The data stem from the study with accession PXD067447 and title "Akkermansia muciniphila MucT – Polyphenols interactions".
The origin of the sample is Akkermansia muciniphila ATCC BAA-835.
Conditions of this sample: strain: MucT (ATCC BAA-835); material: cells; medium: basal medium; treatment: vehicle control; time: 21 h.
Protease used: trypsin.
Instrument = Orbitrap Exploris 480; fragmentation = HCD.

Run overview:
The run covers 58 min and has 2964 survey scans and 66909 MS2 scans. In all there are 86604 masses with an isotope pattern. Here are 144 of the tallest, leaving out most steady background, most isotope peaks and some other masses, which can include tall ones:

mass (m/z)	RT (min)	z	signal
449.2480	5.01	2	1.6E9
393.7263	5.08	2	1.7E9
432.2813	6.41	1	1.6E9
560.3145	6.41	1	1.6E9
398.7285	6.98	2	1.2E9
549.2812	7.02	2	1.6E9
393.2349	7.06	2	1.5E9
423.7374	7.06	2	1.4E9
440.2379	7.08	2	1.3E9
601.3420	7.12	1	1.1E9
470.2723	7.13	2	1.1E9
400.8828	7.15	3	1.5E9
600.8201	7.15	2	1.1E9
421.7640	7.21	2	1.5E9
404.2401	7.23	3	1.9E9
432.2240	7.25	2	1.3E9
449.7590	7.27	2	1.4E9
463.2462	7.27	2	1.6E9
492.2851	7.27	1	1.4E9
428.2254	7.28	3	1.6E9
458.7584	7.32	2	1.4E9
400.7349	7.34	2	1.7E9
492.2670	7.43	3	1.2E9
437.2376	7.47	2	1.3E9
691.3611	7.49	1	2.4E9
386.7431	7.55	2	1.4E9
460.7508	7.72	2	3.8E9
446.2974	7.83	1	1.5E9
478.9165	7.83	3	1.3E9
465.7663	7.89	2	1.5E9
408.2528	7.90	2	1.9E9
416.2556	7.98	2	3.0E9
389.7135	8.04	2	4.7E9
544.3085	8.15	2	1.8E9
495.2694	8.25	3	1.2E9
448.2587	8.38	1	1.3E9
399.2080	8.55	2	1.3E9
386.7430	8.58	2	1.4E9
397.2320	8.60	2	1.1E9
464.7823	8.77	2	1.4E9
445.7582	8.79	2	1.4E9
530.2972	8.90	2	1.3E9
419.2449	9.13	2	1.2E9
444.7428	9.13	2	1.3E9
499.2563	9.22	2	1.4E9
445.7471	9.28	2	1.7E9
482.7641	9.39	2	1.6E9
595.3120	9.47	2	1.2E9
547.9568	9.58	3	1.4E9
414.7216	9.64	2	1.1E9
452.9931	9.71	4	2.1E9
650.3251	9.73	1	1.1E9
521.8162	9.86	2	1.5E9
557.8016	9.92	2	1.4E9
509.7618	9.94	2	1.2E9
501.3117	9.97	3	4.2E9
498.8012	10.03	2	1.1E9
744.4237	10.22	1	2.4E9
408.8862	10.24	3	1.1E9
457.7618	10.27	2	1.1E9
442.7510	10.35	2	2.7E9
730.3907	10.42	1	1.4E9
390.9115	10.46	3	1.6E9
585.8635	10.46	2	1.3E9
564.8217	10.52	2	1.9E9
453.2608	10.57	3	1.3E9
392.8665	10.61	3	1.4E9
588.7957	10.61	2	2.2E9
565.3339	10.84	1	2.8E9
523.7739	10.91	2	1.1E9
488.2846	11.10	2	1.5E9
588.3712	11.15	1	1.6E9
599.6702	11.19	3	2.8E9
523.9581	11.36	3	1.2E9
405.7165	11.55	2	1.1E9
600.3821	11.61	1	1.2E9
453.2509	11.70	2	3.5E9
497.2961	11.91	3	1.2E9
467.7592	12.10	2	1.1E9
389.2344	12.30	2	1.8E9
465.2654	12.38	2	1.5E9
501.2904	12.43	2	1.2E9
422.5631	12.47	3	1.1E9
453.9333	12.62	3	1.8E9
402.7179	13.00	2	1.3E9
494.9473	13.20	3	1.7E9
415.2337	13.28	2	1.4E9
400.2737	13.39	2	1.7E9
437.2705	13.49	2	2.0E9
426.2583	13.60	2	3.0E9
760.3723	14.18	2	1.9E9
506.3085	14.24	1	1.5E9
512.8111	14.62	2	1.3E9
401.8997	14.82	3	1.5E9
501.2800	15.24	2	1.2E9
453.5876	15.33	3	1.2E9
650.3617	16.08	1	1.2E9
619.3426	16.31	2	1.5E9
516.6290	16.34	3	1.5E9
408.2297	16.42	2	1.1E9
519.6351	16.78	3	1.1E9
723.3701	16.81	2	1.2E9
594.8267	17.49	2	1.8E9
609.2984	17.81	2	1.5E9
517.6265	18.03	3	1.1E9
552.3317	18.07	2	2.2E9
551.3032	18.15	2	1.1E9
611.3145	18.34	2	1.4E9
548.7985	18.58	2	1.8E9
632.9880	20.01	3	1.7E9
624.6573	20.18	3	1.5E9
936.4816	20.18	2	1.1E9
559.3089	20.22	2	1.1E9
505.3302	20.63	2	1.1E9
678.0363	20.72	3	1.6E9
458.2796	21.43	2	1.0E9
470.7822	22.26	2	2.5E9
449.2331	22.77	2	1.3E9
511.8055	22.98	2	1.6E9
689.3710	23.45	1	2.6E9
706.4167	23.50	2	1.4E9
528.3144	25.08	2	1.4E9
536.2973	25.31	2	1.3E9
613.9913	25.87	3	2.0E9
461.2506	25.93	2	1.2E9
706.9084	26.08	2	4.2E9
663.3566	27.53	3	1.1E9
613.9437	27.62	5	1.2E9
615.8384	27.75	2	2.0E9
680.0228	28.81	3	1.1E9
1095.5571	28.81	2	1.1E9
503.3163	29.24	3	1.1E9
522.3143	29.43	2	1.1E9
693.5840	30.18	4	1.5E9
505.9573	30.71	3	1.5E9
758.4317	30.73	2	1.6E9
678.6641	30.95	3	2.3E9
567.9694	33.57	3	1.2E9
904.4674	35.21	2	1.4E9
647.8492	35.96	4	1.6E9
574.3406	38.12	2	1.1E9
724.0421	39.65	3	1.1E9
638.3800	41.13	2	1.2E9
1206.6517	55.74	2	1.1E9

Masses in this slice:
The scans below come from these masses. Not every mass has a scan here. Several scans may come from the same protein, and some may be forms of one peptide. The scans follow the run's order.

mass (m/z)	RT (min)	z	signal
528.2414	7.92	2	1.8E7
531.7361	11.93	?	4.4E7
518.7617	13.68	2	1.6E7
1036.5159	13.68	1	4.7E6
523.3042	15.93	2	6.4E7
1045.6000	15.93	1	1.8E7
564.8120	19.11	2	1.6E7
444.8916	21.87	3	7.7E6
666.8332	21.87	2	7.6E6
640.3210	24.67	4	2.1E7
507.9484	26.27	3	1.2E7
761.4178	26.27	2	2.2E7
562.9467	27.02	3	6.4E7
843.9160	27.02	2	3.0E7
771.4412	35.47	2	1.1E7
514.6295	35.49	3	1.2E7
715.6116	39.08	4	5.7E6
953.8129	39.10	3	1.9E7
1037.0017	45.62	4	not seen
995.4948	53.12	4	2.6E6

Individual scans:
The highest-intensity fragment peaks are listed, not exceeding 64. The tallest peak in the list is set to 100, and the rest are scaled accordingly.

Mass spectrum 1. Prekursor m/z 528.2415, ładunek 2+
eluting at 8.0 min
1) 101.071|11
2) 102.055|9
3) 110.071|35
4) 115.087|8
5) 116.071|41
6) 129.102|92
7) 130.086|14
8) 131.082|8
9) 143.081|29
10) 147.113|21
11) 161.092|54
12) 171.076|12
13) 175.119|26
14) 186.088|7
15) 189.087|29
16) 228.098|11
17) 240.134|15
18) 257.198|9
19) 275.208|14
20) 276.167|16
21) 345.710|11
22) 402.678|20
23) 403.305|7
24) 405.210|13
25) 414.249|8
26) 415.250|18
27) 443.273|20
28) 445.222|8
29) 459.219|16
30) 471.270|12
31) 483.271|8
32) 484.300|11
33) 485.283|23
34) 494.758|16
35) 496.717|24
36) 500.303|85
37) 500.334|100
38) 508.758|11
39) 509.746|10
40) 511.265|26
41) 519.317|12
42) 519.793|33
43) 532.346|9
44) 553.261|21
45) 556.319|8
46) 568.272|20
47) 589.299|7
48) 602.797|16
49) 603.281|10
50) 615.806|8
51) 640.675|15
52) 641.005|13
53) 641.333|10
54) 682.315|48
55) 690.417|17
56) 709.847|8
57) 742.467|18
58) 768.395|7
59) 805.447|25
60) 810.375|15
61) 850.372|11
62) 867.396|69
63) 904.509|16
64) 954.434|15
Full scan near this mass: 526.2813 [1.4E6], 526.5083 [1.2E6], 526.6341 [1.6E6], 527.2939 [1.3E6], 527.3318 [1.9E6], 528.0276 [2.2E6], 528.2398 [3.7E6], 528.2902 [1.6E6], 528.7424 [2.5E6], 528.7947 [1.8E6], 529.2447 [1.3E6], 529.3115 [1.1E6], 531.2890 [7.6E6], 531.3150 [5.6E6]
Peptide call: TSGQNYETR
Confidence in the match: confident
Fragment assignments: 101.07 immonium Q; 102.06 immonium E; 161.09 a2; 171.08 b2-H2O; 175.12 y1; 189.09 b2; 228.10 b3-H2O; 276.17 y2; 405.21 y3; 568.27 y4; 682.32 y5; 810.38 y6; 850.37 y7-NH3; 867.40 y7; 954.43 y8

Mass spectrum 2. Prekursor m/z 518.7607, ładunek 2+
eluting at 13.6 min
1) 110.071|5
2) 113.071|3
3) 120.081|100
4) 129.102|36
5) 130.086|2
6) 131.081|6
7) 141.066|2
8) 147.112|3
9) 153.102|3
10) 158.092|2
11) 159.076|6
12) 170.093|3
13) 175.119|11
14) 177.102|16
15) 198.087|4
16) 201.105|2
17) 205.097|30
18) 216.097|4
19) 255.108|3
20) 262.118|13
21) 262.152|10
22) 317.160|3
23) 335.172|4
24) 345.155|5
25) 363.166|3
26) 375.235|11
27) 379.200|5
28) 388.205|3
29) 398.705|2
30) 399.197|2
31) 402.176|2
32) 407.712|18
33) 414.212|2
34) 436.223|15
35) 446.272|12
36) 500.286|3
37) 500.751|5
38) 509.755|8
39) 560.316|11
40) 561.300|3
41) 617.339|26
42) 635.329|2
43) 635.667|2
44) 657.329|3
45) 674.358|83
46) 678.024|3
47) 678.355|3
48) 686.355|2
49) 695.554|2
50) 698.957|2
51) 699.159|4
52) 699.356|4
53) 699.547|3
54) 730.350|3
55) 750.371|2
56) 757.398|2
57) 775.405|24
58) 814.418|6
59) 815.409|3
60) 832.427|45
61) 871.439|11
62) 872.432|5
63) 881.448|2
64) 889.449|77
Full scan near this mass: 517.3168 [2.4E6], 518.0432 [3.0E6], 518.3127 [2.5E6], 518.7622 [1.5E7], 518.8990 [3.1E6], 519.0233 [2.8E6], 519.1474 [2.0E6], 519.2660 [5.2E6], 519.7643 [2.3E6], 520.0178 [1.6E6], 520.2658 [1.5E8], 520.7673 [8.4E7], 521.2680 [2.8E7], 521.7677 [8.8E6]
Peptide call: FGGTGGNALSR
Confidence in the match: confident
Fragment assignments: 120.08 immonium F; 131.08 internal-GT-CO; 141.07 internal-GT-H2O; 158.09 y1-NH3; 159.08 internal-GT; 175.12 y1; 177.10 a2; 198.09 internal-GGT-H2O; 205.10 b2; 216.10 internal-GGT; 262.12 b3; 262.15 y2; 335.17 a4; 345.16 b4-H2O; 363.17 b4; 375.24 y3; 379.20 y8-H2O++; 388.21 y8++; 402.18 b5-H2O; 407.71 y9-H2O++; 436.22 y10-H2O++; 446.27 y4; 509.76 parent-H2O++; 560.32 y5; 617.34 y6; 657.33 y7-NH3; 674.36 y7; 757.40 y8-H2O; 775.41 y8; 814.42 y9-H2O; 832.43 y9; 871.44 y10-H2O; 889.45 y10

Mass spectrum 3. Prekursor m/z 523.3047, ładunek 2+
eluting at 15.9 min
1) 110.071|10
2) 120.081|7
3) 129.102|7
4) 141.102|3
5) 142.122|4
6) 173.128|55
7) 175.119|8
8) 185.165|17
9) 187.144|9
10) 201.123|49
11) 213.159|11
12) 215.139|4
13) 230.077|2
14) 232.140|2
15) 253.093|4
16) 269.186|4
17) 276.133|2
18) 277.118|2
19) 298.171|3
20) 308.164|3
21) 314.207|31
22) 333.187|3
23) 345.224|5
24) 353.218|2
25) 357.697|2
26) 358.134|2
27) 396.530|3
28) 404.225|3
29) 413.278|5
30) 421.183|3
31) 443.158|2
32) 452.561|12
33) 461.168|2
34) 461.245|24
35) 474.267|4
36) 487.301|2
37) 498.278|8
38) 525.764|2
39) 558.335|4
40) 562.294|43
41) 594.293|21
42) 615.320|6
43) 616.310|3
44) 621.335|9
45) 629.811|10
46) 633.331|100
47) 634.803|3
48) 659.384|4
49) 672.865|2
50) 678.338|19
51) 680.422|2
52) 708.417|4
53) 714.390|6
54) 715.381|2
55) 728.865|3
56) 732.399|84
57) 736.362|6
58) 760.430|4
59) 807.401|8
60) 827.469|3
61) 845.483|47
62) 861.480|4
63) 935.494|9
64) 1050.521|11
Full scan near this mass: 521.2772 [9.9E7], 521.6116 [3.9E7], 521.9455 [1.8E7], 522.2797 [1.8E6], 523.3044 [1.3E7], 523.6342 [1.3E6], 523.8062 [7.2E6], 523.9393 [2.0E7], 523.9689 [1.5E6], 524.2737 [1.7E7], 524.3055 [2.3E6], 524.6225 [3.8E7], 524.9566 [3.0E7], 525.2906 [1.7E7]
Peptide call: SIIVATGASAR
Confidence in the match: confident
Fragment assignments: 173.13 a2; 175.12 y1; 185.17 internal-IV-CO; 201.12 b2; 213.16 internal-IV; 308.16 y7-H2O++; 314.21 b3; 333.19 y3; 357.70 y8-H2O++; 404.23 y4; 413.28 b4; 461.25 y5; 562.29 y6; 615.32 y7-H2O; 616.31 y7-NH3; 633.33 y7; 714.39 y8-H2O; 732.40 y8; 827.47 y9-H2O; 845.48 y9
Likely also present: ITPAHDKADFEIGR [z=3] - 215.14 b2; 232.14 y2; 345.22 y3; 474.27 y4; 621.34 y5; 736.36 y6; 807.40 y7; 935.49 y8; 1050.52 y9

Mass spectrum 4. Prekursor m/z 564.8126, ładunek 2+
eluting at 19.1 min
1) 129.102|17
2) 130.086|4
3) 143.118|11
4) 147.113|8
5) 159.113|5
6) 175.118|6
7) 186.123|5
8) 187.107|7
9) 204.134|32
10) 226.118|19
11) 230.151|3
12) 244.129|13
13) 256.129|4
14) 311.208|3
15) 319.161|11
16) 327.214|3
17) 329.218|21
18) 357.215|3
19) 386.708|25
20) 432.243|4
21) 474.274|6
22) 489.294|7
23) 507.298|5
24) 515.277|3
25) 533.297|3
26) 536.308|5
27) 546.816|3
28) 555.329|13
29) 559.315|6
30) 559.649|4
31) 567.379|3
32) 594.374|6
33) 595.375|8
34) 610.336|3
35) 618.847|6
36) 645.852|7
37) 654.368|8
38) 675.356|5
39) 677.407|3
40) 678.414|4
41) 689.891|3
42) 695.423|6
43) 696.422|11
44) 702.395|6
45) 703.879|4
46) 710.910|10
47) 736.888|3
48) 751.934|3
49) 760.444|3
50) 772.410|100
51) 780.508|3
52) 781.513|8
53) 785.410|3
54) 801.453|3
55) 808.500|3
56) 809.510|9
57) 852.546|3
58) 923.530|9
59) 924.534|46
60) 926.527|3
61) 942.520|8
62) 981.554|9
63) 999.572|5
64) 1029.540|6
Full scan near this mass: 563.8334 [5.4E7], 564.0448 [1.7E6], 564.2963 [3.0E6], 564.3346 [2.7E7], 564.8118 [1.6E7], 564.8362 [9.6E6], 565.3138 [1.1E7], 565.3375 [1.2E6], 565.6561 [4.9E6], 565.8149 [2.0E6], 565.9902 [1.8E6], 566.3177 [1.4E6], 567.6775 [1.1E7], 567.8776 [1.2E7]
Peptide call: VSGIPADWKR
Confidence in the match: confident
Fragment assignments: 159.11 a2; 175.12 y1; 187.11 b2; 226.12 b3-H2O; 244.13 b3; 329.22 a4; 357.22 b4; 386.71 y6++; 489.29 y3; 515.28 y9++; 675.36 y5; 772.41 y6; 942.52 y8; 1029.54 y9
Likely also present: GIRGPITLDGK [z=2] - 147.11 y1; 204.13 y2; 319.16 y3; 327.21 b3; 432.24 y4; 594.37 b6; 695.42 b7; 808.50 b8; 923.53 b9

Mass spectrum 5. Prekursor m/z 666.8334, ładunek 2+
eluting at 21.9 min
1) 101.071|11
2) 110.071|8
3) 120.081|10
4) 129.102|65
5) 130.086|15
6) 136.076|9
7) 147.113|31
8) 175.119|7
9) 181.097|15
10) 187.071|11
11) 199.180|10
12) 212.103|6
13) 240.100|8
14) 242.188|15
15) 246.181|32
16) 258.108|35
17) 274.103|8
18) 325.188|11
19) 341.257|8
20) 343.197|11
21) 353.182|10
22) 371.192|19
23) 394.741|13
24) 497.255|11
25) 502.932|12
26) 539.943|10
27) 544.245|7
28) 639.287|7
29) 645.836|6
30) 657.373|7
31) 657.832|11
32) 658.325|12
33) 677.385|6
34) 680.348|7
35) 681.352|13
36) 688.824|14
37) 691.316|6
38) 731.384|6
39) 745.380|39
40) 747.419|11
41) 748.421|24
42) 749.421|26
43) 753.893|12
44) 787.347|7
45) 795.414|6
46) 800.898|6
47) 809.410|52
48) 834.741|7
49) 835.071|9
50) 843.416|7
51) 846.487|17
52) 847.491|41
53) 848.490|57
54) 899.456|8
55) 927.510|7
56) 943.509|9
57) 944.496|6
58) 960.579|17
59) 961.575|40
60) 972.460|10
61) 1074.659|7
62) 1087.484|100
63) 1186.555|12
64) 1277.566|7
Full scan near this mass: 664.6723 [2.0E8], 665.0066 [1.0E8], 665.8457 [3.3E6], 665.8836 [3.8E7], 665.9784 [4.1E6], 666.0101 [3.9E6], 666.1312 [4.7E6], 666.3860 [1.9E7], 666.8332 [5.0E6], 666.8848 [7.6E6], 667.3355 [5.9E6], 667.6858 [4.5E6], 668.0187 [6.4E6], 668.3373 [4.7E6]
Peptide call: FGTRFAYEDVK
Confidence in the match: confident
Fragment assignments: 120.08 immonium F; 129.10 y1-H2O; 130.09 y1-NH3; 136.08 immonium Y; 147.11 y1; 246.18 y2; 343.20 y3-H2O; 544.25 b9++; 657.83 parent-H2O++; 658.33 parent-NH3++; 680.35 b6; 843.42 b7; 972.46 b8; 1087.48 b9; 1186.56 b10
Likely also present: EGALIVANVKGMK [z=2] - 187.07 b2; 258.11 b3; 371.19 b4; 747.42 y7; 846.49 y8

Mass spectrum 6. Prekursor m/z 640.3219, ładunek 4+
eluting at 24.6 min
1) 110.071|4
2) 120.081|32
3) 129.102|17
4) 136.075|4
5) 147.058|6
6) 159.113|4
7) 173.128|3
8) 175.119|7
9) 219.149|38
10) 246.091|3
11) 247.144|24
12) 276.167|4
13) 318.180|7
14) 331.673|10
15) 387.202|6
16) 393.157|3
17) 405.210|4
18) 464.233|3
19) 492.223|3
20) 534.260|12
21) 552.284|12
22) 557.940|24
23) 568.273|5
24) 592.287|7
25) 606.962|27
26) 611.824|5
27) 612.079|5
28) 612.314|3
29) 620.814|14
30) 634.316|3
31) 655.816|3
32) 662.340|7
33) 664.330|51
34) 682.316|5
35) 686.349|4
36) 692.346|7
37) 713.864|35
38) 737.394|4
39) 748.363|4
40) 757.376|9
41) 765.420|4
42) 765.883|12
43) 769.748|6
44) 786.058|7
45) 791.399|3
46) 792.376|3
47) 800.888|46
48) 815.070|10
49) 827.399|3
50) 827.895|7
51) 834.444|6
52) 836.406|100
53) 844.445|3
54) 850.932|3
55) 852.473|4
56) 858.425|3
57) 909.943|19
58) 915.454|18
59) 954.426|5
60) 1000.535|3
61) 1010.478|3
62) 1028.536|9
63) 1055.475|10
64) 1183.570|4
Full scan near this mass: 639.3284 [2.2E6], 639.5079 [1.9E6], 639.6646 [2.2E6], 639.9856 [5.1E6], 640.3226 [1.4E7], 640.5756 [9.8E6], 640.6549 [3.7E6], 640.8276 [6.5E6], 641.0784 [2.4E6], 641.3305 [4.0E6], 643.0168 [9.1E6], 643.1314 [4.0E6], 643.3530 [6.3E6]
Compared with scan 1, the neutral mass is about 1502.79 Da heavier. The peaks in common include scan 1's y1, y2, y3, y4, y5 and y8.
Peptide call: SVVRDEATGLFTVKTSGQNYETR
Confidence in the match: fairly confident
Fragment assignments: 120.08 immonium F; 136.08 immonium Y; 159.11 a2; 175.12 y1; 276.17 y2; 318.18 internal-GLF; 387.20 y3-H2O; 405.21 y3; 568.27 y4; 592.29 y10++; 682.32 y5; 686.35 b6; 692.35 y12++; 757.38 b7; 765.88 y13++; 791.40 y21+++; 850.93 y15++; 858.43 b8; 915.45 b9; 954.43 y8; 1000.54 a10; 1028.54 b10; 1055.48 y9; 1183.57 y10

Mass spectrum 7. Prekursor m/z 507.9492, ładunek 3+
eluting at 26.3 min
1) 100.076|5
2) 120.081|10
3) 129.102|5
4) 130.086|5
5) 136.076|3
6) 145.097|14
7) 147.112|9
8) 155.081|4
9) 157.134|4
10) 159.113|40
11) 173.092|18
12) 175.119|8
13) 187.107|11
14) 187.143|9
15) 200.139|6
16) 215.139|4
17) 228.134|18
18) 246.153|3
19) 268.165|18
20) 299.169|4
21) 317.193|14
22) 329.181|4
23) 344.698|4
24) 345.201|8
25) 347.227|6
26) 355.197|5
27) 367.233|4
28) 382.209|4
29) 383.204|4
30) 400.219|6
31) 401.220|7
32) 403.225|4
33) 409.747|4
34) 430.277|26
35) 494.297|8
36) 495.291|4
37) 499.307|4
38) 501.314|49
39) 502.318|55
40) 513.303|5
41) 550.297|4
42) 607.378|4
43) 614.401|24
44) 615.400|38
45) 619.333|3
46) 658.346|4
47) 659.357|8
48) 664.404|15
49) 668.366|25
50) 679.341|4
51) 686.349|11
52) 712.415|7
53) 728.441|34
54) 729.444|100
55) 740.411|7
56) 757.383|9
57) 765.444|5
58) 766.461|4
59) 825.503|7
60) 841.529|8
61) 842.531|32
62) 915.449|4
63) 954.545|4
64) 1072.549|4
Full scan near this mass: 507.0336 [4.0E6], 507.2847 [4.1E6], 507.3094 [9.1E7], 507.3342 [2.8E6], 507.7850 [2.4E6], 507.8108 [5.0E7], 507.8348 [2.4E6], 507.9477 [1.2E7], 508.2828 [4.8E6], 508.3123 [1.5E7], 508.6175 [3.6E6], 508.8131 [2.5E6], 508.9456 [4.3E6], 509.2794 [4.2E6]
Relative to scan 6, this peptide measures about 1036.43 Da lighter. Shared peaks include that scan's b6, b7 and b9.
Peptide call: SVVRDEATGLFTVK
Confidence in the match: confident
Fragment assignments: 120.08 immonium F; 129.10 y1-H2O; 130.09 y1-NH3; 147.11 y1; 159.11 a2; 187.11 b2; 268.17 b3-H2O; 347.23 y3; 409.75 y8-H2O++; 494.30 y4; 607.38 y5; 658.35 a6; 659.36 y12-H2O++; 664.40 y6; 668.37 y12++; 686.35 b6; 757.38 b7; 765.44 y7; 915.45 b9
Likely also present: ATINLALAAR [z=2] - 173.09 b2; 175.12 y1; 246.15 y2; 317.19 y3; 400.22 b4; 430.28 y4; 501.31 y5; 513.30 b5; 614.40 y6; 728.44 y7; 841.53 y8

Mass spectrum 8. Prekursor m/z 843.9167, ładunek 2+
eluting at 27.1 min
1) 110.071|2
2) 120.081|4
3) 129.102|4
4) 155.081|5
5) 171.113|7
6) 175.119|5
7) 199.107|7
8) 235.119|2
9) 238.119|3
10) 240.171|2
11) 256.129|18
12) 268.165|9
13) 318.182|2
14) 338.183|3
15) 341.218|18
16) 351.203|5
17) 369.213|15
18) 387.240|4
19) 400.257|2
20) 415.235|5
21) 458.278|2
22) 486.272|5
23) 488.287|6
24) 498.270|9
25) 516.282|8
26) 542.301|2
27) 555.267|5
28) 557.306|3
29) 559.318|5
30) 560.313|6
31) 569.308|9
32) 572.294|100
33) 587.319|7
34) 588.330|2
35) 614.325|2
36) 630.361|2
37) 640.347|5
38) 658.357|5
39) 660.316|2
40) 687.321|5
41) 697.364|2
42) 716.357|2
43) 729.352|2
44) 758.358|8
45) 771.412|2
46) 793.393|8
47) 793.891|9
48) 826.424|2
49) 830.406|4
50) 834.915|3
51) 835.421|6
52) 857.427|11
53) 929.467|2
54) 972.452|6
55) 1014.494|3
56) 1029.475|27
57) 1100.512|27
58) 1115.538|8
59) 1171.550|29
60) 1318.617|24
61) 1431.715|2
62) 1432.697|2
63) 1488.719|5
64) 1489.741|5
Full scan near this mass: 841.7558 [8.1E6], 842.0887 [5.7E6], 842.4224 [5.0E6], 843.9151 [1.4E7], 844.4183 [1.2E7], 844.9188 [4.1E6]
Peptide call: TPGLFAAGDVADPHYR
Confidence in the match: confident
Fragment assignments: 110.07 immonium H; 120.08 immonium F; 155.08 internal-PG; 171.11 a2; 175.12 y1; 199.11 b2; 235.12 internal-PH; 238.12 b3-H2O; 256.13 b3; 268.17 internal-PGL; 318.18 internal-GLF; 338.18 y2; 341.22 a4; 351.20 b4-H2O; 369.21 b4; 415.24 internal-PGLF; 486.27 internal-PGLFA; 488.29 a5; 498.27 b5-H2O; 516.28 b5; 555.27 y4-NH3; 557.31 internal-PGLFAA; 569.31 b6-H2O; 572.29 y4; 587.32 b6; 630.36 a7; 640.35 b7-H2O; 658.36 b7; 687.32 y5; 697.36 b8-H2O; 716.36 y13++; 758.36 y6; 793.39 y15++; 793.89 y15++ isotope; 830.41 b9; 834.92 parent-H2O++; 857.43 y7; 929.47 b10; 972.45 y8; 1029.48 y9; 1100.51 y10; 1115.54 b12; 1171.55 y11; 1318.62 y12; 1488.72 y14

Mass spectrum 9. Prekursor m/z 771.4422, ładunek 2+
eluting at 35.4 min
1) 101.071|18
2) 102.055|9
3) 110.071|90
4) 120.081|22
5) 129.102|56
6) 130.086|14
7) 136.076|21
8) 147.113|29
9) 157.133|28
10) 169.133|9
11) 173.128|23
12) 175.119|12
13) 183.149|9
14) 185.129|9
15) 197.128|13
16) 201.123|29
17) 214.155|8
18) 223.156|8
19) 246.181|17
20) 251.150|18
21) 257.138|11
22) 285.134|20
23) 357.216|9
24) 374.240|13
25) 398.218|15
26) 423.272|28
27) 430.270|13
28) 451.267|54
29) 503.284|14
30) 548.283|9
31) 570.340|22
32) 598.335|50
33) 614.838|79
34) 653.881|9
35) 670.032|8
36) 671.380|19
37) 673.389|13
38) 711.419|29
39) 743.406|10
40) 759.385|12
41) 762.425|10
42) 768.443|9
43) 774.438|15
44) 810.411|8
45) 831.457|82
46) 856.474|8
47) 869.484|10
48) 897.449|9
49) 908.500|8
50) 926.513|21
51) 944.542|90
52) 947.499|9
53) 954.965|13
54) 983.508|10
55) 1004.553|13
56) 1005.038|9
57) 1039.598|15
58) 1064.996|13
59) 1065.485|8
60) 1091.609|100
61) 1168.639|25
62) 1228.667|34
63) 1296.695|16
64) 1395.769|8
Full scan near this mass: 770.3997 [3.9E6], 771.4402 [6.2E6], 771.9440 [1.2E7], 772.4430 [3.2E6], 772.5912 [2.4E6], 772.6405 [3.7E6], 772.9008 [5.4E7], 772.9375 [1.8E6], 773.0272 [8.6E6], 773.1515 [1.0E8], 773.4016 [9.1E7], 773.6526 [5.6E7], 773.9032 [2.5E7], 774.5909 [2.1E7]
Peptide call: SLLHFLGTGLEQVK
Confidence in the match: confident
Fragment assignments: 101.07 immonium Q; 102.06 immonium E; 110.07 immonium H; 120.08 immonium F; 129.10 y1-H2O; 130.09 y1-NH3; 147.11 y1; 173.13 a2; 201.12 b2; 223.16 internal-LH-CO; 246.18 y2; 251.15 internal-LH; 257.14 internal-HF-CO; 285.13 internal-HF; 357.22 y3-NH3; 374.24 y3; 398.22 internal-LHF; 423.27 a4; 451.27 b4; 503.28 y4; 570.34 a5; 598.34 b5; 614.84 y11++; 671.38 y12++; 673.39 y6; 711.42 b6; 762.43 parent-H2O++; 768.44 b7; 774.44 y7; 831.46 y8; 869.48 b8; 908.50 b9-H2O; 926.51 b9; 944.54 y9; 1039.60 b10; 1091.61 y10; 1168.64 b11; 1228.67 y11; 1296.70 b12; 1395.77 b13

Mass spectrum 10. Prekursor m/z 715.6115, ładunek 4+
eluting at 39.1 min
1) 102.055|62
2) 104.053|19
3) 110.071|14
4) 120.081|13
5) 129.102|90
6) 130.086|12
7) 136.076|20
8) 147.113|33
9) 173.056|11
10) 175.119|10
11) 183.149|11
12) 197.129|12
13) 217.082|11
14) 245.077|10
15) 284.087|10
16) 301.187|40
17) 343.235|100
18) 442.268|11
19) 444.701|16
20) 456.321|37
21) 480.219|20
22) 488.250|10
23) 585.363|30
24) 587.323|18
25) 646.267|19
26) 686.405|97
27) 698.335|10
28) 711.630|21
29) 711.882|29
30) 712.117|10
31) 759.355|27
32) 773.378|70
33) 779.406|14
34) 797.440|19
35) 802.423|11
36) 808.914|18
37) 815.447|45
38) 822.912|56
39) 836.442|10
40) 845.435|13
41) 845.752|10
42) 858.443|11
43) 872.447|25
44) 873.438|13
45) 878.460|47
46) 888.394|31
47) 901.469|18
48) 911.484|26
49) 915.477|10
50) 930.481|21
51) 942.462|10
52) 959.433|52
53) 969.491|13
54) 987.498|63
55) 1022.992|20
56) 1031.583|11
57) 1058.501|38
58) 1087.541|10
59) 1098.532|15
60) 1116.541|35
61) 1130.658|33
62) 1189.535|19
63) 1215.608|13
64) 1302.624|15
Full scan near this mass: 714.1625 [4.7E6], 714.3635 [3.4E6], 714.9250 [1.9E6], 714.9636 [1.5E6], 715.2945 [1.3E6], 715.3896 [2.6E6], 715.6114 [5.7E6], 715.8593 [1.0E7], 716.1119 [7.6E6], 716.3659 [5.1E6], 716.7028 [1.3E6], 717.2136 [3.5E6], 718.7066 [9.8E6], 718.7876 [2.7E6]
Peptide call: TDDKGELEAVMLKDVVEGDETELPVK
Confidence in the match: confident
Fragment assignments: 102.06 immonium E; 104.05 immonium M; 129.10 y1-H2O; 130.09 y1-NH3; 147.11 y1; 173.06 internal-GD; 197.13 internal-PV; 217.08 b2; 245.08 internal-DE; 343.24 y3; 442.27 internal-KDVV; 444.70 b8++; 456.32 y4; 480.22 b9++; 488.25 internal-MLKD; 585.36 y5; 646.27 b6; 686.41 y6; 759.36 b7; 773.38 b14++; 779.41 y14++; 797.44 y7-H2O; 815.45 y7; 822.91 b15++; 872.45 b16++; 888.39 b8; 901.47 y16++; 930.48 y8; 959.43 b9; 969.49 y9-H2O; 987.50 y9; 1022.99 b19++; 1058.50 b10; 1098.53 y10-H2O; 1116.54 y10; 1189.54 b11; 1215.61 y11; 1302.62 b12

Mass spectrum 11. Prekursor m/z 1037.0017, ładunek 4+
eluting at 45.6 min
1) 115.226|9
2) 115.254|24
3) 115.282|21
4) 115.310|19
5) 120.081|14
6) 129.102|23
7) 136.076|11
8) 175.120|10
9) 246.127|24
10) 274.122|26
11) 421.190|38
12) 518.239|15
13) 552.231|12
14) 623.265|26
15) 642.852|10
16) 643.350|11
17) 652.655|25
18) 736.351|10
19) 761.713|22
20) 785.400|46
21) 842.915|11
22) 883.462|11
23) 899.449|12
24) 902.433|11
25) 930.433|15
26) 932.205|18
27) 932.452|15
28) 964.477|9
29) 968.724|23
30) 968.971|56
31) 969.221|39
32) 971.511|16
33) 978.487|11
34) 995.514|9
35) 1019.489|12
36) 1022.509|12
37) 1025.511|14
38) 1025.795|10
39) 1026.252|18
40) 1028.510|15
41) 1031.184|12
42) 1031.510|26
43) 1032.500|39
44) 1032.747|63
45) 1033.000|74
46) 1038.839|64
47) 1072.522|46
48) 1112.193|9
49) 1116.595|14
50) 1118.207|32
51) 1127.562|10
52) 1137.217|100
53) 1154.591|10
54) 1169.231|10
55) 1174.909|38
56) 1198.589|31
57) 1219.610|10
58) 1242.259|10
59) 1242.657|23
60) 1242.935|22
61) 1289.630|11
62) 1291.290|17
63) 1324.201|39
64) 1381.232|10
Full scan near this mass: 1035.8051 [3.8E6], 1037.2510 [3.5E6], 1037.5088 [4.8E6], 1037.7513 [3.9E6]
Peptide call: C(pam)VFMAIGHTPNTSFLGDLVDRDDAGYIIRETGMMATR
Confidence in the match: tentative
Fragment assignments: 120.08 immonium F; 136.08 immonium Y; 175.12 y1; 246.13 a2; 274.12 b2; 421.19 b3; 518.24 y9-NH3++; 552.23 b4; 623.27 b5; 652.66 y17+++; 736.35 b6; 761.71 y20+++; 785.40 y14++; 842.92 y15++; 902.43 a8; 930.43 b8; 968.72 y35++++; 968.97 y35++++ isotope; 969.22 y35++++ 2nd isotope; 1032.50 parent-H2O++++; 1032.75 parent-NH3++++; 1033.00 parent-NH3++++ isotope; 1038.84 y28+++; 1072.52 y29+++; 1118.21 y30+++; 1137.22 y31+++; 1174.91 y32+++; 1198.59 y33+++; 1242.26 y34+++; 1291.29 y35+++

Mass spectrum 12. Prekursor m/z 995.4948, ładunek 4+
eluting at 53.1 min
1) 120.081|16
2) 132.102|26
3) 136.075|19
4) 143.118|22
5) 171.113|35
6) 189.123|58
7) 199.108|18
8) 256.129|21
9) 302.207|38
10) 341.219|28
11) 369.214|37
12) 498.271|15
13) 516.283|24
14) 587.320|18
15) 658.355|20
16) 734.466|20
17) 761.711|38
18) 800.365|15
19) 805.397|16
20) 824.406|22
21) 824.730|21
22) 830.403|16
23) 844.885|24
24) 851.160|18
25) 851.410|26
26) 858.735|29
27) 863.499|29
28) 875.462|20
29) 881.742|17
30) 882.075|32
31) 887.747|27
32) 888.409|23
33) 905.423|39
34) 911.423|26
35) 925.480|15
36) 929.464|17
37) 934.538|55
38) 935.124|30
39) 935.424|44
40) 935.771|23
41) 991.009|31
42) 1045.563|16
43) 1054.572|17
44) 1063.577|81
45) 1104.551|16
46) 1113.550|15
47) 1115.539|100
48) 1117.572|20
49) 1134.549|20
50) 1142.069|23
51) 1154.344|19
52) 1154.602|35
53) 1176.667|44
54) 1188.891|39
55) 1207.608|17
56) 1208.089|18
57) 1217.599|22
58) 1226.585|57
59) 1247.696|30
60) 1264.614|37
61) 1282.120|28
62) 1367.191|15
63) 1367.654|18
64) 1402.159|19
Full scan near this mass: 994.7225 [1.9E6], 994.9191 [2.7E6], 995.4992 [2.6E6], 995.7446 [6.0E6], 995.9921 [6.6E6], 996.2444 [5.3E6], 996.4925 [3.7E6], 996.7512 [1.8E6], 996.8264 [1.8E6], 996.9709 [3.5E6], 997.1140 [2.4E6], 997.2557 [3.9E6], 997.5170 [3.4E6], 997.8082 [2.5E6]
Compared with scan 8, this peptide measures about 2292.13 Da heavier. Shared peaks include that scan's b3, b4, b5, b6, b7, b9, b10 and b12.
Peptide call: TPGLFAAGDVADPHYRQAISSAGMGCSAAIEAERYLLGL
Confidence in the match: confident
Fragment assignments: 120.08 immonium F; 132.10 y1; 136.08 immonium Y; 171.11 a2; 189.12 y2; 199.11 b2; 256.13 b3; 302.21 y3; 341.22 a4; 369.21 b4; 498.27 b5-H2O; 516.28 b5; 587.32 b6; 658.36 b7; 734.47 y6; 761.71 b23+++; 805.40 b24+++; 824.41 b25+++; 830.40 b9; 858.74 b26+++; 863.50 y7; 887.75 b27+++; 911.42 b28+++; 929.46 b10; 934.54 y8; 991.01 b19++; 1045.56 y9-H2O; 1063.58 y9; 1104.55 b22-H2O++; 1113.55 b22++; 1115.54 b12; 1134.55 b34+++; 1142.07 b23++; 1176.67 y10; 1188.89 b35+++; 1226.59 b36+++; 1247.70 y11; 1402.16 b29++

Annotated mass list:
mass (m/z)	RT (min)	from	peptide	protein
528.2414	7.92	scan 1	TSGQNYETR	Thioredoxin reductase (B2URK9)
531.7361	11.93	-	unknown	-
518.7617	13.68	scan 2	FGGTGGNALSR	site-specific DNA-methyltransferase (adenine-specific) (B2UNK3)
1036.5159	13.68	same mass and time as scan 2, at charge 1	FGGTGGNALSR	site-specific DNA-methyltransferase (adenine-specific) (B2UNK3)
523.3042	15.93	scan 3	SIIVATGASAR	Thioredoxin reductase (B2URK9)
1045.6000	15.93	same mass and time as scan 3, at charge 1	SIIVATGASAR	Thioredoxin reductase (B2URK9)
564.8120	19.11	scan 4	VSGIPADWKR	site-specific DNA-methyltransferase (adenine-specific) (B2UNK3)
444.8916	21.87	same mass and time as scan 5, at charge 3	FGTRFAYEDVK	Thioredoxin reductase (B2URK9)
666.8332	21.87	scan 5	FGTRFAYEDVK	Thioredoxin reductase (B2URK9)
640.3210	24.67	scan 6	SVVRDEATGLFTVKTSGQNYETR	Thioredoxin reductase (B2URK9)
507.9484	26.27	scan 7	SVVRDEATGLFTVK	Thioredoxin reductase (B2URK9)
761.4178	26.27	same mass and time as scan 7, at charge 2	SVVRDEATGLFTVK	Thioredoxin reductase (B2URK9)
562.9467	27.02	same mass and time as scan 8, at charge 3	TPGLFAAGDVADPHYR	Thioredoxin reductase (B2URK9)
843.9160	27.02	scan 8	TPGLFAAGDVADPHYR	Thioredoxin reductase (B2URK9)
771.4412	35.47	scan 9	SLLHFLGTGLEQVK	site-specific DNA-methyltransferase (adenine-specific) (B2UNK3)
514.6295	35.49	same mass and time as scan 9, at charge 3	SLLHFLGTGLEQVK	site-specific DNA-methyltransferase (adenine-specific) (B2UNK3)
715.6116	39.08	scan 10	TDDKGELEAVMLKDVVEGDETELPVK	Thioredoxin reductase (B2URK9)
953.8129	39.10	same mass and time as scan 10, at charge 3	TDDKGELEAVMLKDVVEGDETELPVK	Thioredoxin reductase (B2URK9)
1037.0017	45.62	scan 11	C(pam)VFMAIGHTPNTSFLGDLVDRDDAGYIIRETGMMATR (only a guess)	Thioredoxin reductase (B2URK9), if the peptide is right
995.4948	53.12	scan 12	TPGLFAAGDVADPHYRQAISSAGMGCSAAIEAERYLLGL	Thioredoxin reductase (B2URK9)

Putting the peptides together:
- Scans 1, 3, 5, 6, 7, 8, 10 and 12: 8 peptides of Thioredoxin reductase (Amuc_1269, B2URK9). These scans cover residues 72-116, 208-233 and 271-309 of its 309 residues. Scan 11 may belong here too.
- Scans 2, 4 and 9: 3 peptides of site-specific DNA-methyltransferase (adenine-specific) (Amuc_1905, B2UNK3). These scans cover residues 21-34, 190-200 and 272-281 of its 364 residues.